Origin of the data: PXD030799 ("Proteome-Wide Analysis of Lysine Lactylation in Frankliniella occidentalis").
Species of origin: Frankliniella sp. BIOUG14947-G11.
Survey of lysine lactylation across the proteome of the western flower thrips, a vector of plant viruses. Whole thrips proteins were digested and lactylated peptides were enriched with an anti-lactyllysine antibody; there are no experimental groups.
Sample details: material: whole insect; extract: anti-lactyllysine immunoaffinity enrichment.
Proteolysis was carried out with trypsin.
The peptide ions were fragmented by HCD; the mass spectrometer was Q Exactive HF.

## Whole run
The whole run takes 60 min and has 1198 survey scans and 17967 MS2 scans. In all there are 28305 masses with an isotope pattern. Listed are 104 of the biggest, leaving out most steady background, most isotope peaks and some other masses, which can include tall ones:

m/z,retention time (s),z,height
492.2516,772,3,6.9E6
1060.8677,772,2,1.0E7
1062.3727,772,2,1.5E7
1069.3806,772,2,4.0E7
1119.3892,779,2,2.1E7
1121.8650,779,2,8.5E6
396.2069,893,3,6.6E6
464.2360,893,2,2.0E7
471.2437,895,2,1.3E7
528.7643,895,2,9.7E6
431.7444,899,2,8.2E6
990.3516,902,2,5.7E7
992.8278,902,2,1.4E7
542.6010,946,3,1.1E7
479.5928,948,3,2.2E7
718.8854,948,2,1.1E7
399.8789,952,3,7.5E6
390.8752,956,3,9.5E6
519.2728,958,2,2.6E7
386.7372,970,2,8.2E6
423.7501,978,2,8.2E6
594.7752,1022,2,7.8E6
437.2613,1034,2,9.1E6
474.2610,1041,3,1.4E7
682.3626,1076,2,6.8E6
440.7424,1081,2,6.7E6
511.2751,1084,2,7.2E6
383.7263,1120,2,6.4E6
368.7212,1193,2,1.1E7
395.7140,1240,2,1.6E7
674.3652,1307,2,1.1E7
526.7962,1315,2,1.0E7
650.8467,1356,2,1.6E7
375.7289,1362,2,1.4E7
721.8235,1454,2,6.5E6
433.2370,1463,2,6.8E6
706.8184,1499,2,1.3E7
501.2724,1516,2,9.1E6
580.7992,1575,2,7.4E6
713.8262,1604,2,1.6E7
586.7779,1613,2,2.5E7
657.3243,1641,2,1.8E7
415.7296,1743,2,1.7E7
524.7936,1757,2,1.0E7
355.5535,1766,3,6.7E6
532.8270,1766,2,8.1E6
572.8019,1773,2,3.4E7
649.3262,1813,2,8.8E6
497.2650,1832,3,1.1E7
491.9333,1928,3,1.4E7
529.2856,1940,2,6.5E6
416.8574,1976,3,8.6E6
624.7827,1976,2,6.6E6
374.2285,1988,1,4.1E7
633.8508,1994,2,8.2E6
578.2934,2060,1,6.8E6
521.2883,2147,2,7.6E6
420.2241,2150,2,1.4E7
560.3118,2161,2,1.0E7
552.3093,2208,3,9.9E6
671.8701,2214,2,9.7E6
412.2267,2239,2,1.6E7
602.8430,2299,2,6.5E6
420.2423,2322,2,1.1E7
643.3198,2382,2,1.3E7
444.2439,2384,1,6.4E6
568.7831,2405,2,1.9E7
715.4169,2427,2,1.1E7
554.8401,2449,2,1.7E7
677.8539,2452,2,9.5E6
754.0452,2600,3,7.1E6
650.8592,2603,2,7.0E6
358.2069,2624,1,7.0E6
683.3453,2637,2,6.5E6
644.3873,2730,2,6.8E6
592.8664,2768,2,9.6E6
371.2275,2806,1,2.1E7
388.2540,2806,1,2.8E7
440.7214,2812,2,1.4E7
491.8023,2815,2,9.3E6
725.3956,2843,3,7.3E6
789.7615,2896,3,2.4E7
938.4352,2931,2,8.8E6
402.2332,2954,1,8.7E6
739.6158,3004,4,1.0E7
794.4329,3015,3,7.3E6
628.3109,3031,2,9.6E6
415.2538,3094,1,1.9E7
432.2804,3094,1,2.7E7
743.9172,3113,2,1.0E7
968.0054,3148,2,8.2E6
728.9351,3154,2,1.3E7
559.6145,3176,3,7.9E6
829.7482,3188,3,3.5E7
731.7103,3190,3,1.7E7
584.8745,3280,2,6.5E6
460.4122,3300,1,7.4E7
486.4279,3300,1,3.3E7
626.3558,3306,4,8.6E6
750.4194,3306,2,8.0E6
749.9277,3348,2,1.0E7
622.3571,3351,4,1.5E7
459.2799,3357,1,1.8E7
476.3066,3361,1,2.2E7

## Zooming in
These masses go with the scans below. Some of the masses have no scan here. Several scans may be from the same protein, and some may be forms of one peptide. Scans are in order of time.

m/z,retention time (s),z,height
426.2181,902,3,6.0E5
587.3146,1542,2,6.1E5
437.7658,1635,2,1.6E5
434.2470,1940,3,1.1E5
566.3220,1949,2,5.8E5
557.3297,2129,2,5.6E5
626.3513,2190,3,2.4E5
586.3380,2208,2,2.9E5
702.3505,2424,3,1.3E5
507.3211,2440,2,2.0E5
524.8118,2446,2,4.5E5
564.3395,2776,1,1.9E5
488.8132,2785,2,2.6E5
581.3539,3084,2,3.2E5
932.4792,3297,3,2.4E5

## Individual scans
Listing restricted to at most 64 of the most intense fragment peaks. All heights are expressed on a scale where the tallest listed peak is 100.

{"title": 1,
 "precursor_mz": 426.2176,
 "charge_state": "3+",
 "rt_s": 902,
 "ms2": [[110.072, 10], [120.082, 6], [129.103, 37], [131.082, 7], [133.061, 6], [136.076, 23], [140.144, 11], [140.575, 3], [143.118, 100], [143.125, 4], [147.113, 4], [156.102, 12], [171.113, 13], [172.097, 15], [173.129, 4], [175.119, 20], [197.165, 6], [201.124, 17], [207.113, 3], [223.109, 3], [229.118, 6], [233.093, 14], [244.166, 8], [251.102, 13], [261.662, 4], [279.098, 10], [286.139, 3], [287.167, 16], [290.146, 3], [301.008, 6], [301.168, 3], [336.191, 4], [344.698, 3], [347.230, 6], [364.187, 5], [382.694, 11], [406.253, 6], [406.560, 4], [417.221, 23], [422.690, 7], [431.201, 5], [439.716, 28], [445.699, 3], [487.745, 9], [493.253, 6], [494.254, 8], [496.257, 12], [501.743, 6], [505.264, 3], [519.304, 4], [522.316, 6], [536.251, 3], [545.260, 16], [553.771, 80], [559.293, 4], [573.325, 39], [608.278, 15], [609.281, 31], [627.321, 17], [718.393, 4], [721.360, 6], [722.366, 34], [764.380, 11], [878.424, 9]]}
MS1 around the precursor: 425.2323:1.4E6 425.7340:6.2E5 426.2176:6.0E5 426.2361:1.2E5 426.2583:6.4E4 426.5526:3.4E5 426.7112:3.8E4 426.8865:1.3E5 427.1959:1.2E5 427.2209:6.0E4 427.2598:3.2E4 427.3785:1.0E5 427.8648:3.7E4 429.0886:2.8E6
Fragment assignments: [(175.119, "y1"), (290.146, "y2"), (627.321, "y4"), (764.380, "y5"), (382.694, "y5^2"), (878.424, "y6"), (439.716, "y6^2"), (496.257, "y7^2"), (553.771, "y8^2"), (171.113, "b2"), (286.139, "b3"), (494.254, "b8^2"), (431.201, "y6-17^2"), (487.745, "y7-17^2"), (545.260, "y8-17^2"), (143.118, "a2"), (201.124, "int(ID-28)"), (229.118, "int(ID)"), (110.072, "imm H")]
Putative IDs:
1. GIDINHK[Lactyl]HDR, probability 90%

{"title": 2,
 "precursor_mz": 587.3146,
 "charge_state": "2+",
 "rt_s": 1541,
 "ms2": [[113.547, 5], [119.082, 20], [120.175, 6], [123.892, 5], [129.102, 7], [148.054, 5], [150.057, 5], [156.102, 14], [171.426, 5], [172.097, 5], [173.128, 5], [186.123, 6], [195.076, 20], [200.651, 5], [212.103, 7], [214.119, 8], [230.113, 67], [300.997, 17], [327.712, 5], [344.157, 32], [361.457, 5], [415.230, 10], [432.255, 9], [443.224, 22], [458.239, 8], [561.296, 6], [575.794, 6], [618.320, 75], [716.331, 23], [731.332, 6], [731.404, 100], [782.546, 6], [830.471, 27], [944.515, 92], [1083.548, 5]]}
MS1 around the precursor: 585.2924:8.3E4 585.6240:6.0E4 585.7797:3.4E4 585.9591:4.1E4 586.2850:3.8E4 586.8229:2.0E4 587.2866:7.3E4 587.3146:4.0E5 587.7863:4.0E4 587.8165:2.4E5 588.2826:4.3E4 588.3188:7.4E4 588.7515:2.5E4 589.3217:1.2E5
Fragment assignments: [(432.255, "y3"), (561.296, "y4"), (618.320, "y5"), (731.404, "y6"), (830.471, "y7"), (944.515, "y8"), (230.113, "b2"), (344.157, "b3"), (443.224, "b4"), (415.230, "y3-17"), (212.103, "b2-18"), (186.123, "int(NV-28)"), (214.119, "int(NV)")]
Putative IDs:
1. TQNVLGEK[Lactyl]GR, probability 90%

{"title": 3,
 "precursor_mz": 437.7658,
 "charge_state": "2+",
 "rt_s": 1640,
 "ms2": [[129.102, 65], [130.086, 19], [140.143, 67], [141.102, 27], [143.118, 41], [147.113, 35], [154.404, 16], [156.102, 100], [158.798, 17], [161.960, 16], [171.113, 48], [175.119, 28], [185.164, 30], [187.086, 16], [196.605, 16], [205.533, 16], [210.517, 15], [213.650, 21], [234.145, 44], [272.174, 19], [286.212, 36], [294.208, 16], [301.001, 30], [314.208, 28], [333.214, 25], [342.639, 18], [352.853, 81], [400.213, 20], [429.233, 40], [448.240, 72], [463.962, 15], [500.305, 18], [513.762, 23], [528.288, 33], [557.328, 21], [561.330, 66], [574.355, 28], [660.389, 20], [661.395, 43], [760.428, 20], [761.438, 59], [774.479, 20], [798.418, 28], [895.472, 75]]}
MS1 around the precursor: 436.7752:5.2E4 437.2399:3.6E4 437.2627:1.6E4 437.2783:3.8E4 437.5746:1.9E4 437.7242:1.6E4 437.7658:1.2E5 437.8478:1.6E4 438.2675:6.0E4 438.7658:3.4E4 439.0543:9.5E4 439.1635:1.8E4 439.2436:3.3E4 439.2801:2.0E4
Fragment assignments: [(147.113, "y1"), (234.145, "y2"), (333.214, "y3"), (561.330, "y5"), (761.438, "y6"), (314.208, "b2"), (429.233, "b3"), (129.102, "y1-18"), (130.086, "y1-17"), (286.212, "a2")]
Putative IDs:
1. LK[Lactyl]DIVSK, probability 90%

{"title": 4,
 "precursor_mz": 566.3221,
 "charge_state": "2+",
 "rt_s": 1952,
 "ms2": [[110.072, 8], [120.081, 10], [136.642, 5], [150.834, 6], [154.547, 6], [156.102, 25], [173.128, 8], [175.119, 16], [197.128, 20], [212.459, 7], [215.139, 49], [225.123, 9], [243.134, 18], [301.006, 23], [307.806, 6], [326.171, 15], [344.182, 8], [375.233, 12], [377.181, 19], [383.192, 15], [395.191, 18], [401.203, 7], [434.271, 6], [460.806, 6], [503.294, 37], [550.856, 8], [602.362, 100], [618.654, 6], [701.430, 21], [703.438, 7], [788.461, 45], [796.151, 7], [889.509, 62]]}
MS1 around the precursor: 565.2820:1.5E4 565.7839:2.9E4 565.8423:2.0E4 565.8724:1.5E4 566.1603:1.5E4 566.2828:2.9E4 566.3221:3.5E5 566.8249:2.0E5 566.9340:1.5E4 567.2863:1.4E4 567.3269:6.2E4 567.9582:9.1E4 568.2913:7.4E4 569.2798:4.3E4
Fragment assignments: [(175.119, "y1"), (375.233, "y2"), (503.294, "y3"), (602.362, "y4"), (701.430, "y5"), (788.461, "y6"), (889.509, "y7"), (243.134, "b2"), (344.182, "b3"), (225.123, "b2-18"), (326.171, "b3-18"), (215.139, "a2")]
Putative IDs:
1. ELTSVVQK[Lactyl]R, probability 90%

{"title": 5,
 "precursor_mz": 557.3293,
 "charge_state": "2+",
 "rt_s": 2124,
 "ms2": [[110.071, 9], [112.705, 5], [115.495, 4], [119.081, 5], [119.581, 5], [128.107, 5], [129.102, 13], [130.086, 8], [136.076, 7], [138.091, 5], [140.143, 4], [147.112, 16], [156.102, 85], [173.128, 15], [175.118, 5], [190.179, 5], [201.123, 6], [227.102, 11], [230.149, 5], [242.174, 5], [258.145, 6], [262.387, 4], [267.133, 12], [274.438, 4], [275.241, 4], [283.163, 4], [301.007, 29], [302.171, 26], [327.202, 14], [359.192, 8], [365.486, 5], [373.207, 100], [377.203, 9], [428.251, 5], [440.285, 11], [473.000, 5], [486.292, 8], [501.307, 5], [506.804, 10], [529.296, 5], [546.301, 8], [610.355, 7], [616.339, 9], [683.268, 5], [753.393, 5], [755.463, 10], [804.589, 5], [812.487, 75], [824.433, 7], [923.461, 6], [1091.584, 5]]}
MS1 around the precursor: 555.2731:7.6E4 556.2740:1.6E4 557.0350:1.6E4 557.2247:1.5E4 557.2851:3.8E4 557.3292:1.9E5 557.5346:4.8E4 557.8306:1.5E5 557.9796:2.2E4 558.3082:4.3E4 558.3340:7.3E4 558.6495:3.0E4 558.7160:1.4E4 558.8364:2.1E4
Fragment assignments: [(147.112, "y1"), (373.207, "y3"), (486.292, "y4"), (755.463, "y7"), (812.487, "y8"), (506.804, "y9^2"), (302.171, "b2"), (359.192, "b3"), (529.296, "b5"), (129.102, "y1-18"), (130.086, "y1-17"), (258.145, "y2-18"), (610.355, "b6-18"), (227.102, "int(PE)"), (327.202, "int(GGIV)"), (428.251, "int(K[Lactyl]GGI)")]
Putative IDs:
1. TK[Lactyl]GGIVIPEK, probability 90%

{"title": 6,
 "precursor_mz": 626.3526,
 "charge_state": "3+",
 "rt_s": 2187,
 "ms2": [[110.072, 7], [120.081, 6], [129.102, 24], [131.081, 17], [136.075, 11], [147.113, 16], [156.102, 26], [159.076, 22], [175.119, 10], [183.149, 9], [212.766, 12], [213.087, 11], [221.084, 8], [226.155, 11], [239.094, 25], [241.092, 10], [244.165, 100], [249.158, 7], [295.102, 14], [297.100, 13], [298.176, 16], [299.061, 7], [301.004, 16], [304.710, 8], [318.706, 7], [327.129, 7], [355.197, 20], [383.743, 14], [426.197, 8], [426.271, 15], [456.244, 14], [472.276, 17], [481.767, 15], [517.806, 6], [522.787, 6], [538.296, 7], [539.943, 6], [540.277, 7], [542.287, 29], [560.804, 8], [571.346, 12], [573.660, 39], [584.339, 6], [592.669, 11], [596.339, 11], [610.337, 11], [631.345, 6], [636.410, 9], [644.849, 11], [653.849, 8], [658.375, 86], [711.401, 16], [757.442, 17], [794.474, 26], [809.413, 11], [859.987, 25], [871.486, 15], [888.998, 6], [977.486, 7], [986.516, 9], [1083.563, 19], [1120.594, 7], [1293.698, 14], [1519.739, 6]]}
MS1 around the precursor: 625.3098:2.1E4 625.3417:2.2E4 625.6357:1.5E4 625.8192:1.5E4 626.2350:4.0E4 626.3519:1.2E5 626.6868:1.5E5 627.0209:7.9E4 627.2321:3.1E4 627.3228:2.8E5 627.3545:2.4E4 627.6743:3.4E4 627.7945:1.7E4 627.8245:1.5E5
Fragment assignments: [(147.113, "y1"), (244.165, "y2"), (472.276, "y4"), (571.346, "y5"), (658.375, "y6"), (757.442, "y7"), (871.486, "y8"), (986.516, "y9"), (1083.563, "y10"), (542.287, "y10^2"), (1293.698, "y12"), (711.401, "y13^2"), (859.987, "y15^2"), (573.660, "y15^3"), (592.669, "y16^3"), (159.076, "b2"), (456.244, "b4"), (584.339, "b5"), (794.474, "b7"), (1120.594, "b10"), (560.804, "b10^2"), (610.337, "b11^2"), (653.849, "b12^2"), (129.102, "y1-18"), (226.155, "y2-18"), (355.197, "y3-18"), (644.849, "b12-18^2"), (131.081, "a2"), (213.087, "int(PD)"), (298.176, "int(PK[Lactyl])"), (327.129, "int(PDN)"), (426.197, "int(PDNV)"), (426.271, "int(PK[Lactyl]K)"), (636.410, "int(PK[Lactyl]KPL)")]
Putative IDs:
1. TGPK[Lactyl]KPLPDNVSVVEPK, probability 85%

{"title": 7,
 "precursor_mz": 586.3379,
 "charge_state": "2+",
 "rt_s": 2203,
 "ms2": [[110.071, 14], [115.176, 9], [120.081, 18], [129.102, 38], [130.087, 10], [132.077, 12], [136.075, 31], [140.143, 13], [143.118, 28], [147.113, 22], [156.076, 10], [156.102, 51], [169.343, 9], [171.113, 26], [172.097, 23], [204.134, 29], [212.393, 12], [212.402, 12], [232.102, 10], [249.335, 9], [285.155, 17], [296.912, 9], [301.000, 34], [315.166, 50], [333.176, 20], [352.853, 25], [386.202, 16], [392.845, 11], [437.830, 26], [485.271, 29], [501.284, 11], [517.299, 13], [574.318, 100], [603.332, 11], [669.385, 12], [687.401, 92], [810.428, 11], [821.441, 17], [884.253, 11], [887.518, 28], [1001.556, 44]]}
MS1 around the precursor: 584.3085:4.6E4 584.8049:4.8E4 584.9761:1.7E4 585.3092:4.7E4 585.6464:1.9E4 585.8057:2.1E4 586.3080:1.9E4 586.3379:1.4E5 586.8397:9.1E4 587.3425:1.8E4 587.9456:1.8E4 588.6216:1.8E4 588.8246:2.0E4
Fragment assignments: [(147.113, "y1"), (204.134, "y2"), (333.176, "y3"), (517.299, "y5"), (574.318, "y6"), (687.401, "y7"), (887.518, "y8"), (1001.556, "y9"), (501.284, "y9^2"), (171.113, "b2"), (285.155, "b3"), (485.271, "b4"), (129.102, "y1-18"), (130.087, "y1-17"), (315.166, "y3-18"), (669.385, "y7-18"), (143.118, "a2"), (386.202, "int(ANK[Lactyl])")]
Putative IDs:
1. VANK[Lactyl]LGAIEGK, probability 90%

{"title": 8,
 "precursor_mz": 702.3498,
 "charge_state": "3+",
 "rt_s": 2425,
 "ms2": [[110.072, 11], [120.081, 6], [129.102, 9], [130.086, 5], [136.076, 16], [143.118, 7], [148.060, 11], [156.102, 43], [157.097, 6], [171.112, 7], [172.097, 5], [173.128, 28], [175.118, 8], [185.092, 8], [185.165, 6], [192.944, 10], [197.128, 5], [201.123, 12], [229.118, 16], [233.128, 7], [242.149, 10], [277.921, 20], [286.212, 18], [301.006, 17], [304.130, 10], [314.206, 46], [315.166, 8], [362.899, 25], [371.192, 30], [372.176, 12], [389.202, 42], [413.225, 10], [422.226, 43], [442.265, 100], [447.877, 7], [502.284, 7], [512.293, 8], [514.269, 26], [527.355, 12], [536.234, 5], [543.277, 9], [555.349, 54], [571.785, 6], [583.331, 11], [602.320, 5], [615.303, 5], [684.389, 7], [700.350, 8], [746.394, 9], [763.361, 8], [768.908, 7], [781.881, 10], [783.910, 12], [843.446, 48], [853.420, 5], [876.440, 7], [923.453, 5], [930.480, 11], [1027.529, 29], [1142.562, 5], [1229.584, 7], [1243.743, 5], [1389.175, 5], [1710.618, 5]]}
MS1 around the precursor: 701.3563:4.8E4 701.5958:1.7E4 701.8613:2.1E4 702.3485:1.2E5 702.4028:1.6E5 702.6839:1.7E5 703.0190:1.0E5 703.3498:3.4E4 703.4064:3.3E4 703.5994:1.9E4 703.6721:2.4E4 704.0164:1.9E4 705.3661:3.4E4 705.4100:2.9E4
Fragment assignments: [(175.118, "y1"), (413.225, "y3"), (512.293, "y4"), (583.331, "y5"), (746.394, "y6"), (843.446, "y7"), (422.226, "y7^2"), (930.480, "y8"), (1027.529, "y9"), (514.269, "y9^2"), (1142.562, "y10"), (571.785, "y10^2"), (1229.584, "y11"), (615.303, "y11^2"), (700.350, "y13^2"), (781.881, "y14^2"), (229.118, "b2"), (543.277, "b4"), (763.361, "b6"), (876.440, "b7"), (201.123, "a2"), (315.166, "a3"), (110.072, "imm H"), (136.076, "imm Y")]
Putative IDs:
1. VENK[Lactyl]YGISDPSPYAVTHR, probability 85%

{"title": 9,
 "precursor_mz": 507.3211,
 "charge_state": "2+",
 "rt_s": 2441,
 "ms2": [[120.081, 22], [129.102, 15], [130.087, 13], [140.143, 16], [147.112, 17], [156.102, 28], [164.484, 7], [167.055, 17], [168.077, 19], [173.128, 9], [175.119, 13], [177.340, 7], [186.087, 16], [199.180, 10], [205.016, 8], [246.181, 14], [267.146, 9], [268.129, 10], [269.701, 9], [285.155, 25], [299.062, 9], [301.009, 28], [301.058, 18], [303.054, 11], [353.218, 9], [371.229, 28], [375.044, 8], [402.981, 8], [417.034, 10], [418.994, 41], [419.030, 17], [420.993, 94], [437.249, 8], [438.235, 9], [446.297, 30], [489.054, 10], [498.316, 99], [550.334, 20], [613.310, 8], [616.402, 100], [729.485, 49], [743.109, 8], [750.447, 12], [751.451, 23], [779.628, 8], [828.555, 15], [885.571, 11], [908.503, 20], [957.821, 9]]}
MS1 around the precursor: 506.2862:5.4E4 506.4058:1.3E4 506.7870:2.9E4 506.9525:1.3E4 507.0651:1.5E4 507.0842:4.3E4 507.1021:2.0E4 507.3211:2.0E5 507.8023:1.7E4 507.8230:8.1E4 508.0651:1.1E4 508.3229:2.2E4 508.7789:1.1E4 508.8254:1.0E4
Fragment assignments: [(147.112, "y1"), (246.181, "y2"), (446.297, "y3"), (616.402, "y5"), (729.485, "y6"), (828.555, "y7"), (885.571, "y8"), (186.087, "b2"), (285.155, "b3"), (129.102, "y1-18"), (130.087, "y1-17"), (168.077, "b2-18"), (267.146, "b3-18"), (268.129, "b3-17"), (437.249, "b5-18"), (438.235, "b5-17"), (550.334, "b6-18"), (750.447, "b7-18"), (498.316, "parent-18^2"), (371.229, "int(GIK[Lactyl])")]
Putative IDs:
1. QGVLGIK[Lactyl]VK, probability 90%

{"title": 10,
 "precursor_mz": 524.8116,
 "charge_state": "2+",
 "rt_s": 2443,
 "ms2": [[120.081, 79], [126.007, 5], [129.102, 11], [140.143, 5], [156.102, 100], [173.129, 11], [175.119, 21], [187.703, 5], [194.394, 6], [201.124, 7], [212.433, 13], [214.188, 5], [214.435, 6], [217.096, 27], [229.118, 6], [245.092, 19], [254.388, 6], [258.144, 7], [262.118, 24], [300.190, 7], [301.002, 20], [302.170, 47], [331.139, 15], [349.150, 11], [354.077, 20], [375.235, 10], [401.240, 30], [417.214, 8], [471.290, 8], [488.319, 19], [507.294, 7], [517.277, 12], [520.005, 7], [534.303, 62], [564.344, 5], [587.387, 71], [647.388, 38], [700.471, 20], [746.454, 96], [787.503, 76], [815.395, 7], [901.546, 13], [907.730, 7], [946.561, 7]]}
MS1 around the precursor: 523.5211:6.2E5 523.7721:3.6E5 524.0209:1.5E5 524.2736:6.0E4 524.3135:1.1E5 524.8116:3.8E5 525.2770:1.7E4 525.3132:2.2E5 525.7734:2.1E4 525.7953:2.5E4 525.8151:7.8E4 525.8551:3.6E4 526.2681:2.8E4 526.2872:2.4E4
Fragment assignments: [(175.119, "y1"), (375.235, "y2"), (488.319, "y3"), (587.387, "y4"), (700.471, "y5"), (787.503, "y6"), (901.546, "y7"), (262.118, "b2"), (349.150, "b3"), (471.290, "y3-17"), (245.092, "b2-17"), (331.139, "b3-18"), (300.190, "int(SIV)"), (120.081, "imm F")]
Putative IDs:
1. FNSIVLK[Lactyl]R, probability 90%

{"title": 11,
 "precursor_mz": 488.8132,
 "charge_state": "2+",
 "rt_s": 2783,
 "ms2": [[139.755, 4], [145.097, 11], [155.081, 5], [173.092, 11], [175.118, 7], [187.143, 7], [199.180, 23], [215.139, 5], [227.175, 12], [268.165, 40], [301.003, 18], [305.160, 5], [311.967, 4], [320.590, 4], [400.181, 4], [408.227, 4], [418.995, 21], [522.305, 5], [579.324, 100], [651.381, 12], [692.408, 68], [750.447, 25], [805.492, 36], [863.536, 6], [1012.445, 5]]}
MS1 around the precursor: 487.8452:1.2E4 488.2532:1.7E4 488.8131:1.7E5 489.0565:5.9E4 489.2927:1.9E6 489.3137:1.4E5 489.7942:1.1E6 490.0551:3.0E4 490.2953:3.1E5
Fragment assignments: [(175.118, "y1"), (651.381, "y4"), (750.447, "y5"), (863.536, "y6"), (227.175, "b2"), (199.180, "a2")]
Putative IDs:
1. LLVK[Lactyl]LYR, probability 85%

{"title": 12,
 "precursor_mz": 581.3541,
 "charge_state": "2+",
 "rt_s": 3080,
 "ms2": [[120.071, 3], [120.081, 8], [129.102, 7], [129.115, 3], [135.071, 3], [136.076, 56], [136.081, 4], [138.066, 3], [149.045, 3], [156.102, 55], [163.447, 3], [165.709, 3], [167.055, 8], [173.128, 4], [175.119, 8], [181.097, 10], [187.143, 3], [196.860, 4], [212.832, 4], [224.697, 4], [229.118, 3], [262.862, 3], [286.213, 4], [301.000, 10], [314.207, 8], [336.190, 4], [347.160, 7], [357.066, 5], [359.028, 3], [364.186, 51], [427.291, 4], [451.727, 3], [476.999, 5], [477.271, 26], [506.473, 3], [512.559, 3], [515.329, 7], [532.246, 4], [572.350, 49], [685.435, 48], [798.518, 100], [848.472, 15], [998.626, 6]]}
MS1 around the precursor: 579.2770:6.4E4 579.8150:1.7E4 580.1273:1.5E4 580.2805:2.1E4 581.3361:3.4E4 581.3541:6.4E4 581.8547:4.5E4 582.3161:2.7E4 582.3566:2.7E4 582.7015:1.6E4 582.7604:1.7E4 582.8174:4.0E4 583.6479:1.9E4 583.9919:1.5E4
Fragment assignments: [(175.119, "y1"), (515.329, "y5"), (572.350, "y6"), (685.435, "y7"), (798.518, "y8"), (998.626, "y9"), (364.186, "b2"), (477.271, "b3"), (347.160, "b2-17"), (336.190, "a2"), (286.213, "int(K[Lactyl]L-28)"), (314.207, "int(K[Lactyl]L)"), (427.291, "int(K[Lactyl]LI)"), (129.115, "imm R"), (136.076, "imm Y")]
Putative IDs:
1. YK[Lactyl]LIGGLAVR, probability 90%

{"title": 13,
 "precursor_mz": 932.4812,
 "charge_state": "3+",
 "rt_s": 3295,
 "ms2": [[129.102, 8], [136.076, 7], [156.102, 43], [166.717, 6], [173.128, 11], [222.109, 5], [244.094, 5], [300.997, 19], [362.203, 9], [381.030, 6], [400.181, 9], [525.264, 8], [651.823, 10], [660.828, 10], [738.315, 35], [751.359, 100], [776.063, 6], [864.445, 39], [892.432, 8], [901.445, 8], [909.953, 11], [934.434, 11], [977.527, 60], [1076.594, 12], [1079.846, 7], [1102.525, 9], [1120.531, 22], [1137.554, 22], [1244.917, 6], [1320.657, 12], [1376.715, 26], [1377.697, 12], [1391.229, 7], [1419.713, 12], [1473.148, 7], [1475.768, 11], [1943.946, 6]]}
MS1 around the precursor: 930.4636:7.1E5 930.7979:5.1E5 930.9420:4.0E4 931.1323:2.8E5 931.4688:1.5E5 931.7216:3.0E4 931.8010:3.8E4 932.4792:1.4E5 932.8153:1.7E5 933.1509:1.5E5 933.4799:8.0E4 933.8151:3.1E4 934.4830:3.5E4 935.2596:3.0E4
Fragment assignments: [(362.203, "y4"), (525.264, "y5"), (751.359, "y7"), (864.445, "y8"), (977.527, "y9"), (1076.594, "y10"), (1376.715, "y13"), (1475.768, "y14"), (738.315, "b7"), (934.434, "b9"), (1120.531, "b11"), (1320.657, "b12"), (660.828, "b12^2"), (1419.713, "b13"), (909.953, "b17^2"), (129.102, "y1-18"), (1102.525, "b11-18"), (651.823, "b12-18^2"), (901.445, "b17-17^2"), (244.094, "int(DQ)"), (400.181, "int(VGDQ)"), (136.076, "imm Y")]
Putative IDs:
1. NSDGQHVPVSVK[Lactyl]VGDQVLLPEYGGTK, probability 40%

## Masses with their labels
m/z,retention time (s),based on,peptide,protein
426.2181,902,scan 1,GIDINHK[Lactyl]HDR,Large ribosomal subunit protein eL18 (A0A6J1S8U1)
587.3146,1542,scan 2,TQNVLGEK[Lactyl]GR,40S ribosomal protein S3 (A0A6J1RXT0)
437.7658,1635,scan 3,LK[Lactyl]DIVSK,a variant or close relative of Obscurin (A0A9C6X593)
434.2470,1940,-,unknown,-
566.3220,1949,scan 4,ELTSVVQK[Lactyl]R,40S ribosomal protein S3 (A0A6J1RXT0)
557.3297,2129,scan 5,TK[Lactyl]GGIVIPEK,"10 kDa heat shock protein, mitochondrial (A0A6J1SMR1)"
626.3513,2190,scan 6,TGPK[Lactyl]KPLPDNVSVVEPK,40S ribosomal protein S3 (A0A6J1RXT0)
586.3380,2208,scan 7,VANK[Lactyl]LGAIEGK,Obscurin (A0A9C6X593)
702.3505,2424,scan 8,VENK[Lactyl]YGISDPSPYAVTHR,Obscurin (A0A9C6X593)
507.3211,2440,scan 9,QGVLGIK[Lactyl]VK,40S ribosomal protein S3 (A0A6J1RXT0)
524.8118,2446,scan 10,FNSIVLK[Lactyl]R,Large ribosomal subunit protein eL18 (A0A6J1S8U1)
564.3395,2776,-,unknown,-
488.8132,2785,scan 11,LLVK[Lactyl]LYR,Large ribosomal subunit protein eL18 (A0A6J1S8U1)
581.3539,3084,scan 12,YK[Lactyl]LIGGLAVR,40S ribosomal protein S3 (A0A6J1RXT0)
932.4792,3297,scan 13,NSDGQHVPVSVK[Lactyl]VGDQVLLPEYGGTK (only a guess),"10 kDa heat shock protein, mitochondrial (A0A6J1SMR1), if the peptide is right"

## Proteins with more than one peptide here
- Scans 1, 10 and 11: 3 peptides of Large ribosomal subunit protein eL18 (LOC113204639, A0A6J1S8U1, Frankliniella occidentalis). These scans cover residues 2-11, 27-33 and 43-50 of its 188 residues.
- Scans 2, 4, 6, 9 and 12: 5 peptides of 40S ribosomal protein S3 (LOC113203226, A0A6J1RXT0, Frankliniella occidentalis). These scans cover residues 55-64, 68-76, 107-116, 179-187 and 198-214 of its 237 residues.
- Scans 3, 7 and 8: 3 peptides of Obscurin (LOC113216036, A0A9C6X593, Frankliniella occidentalis) or of its close relatives.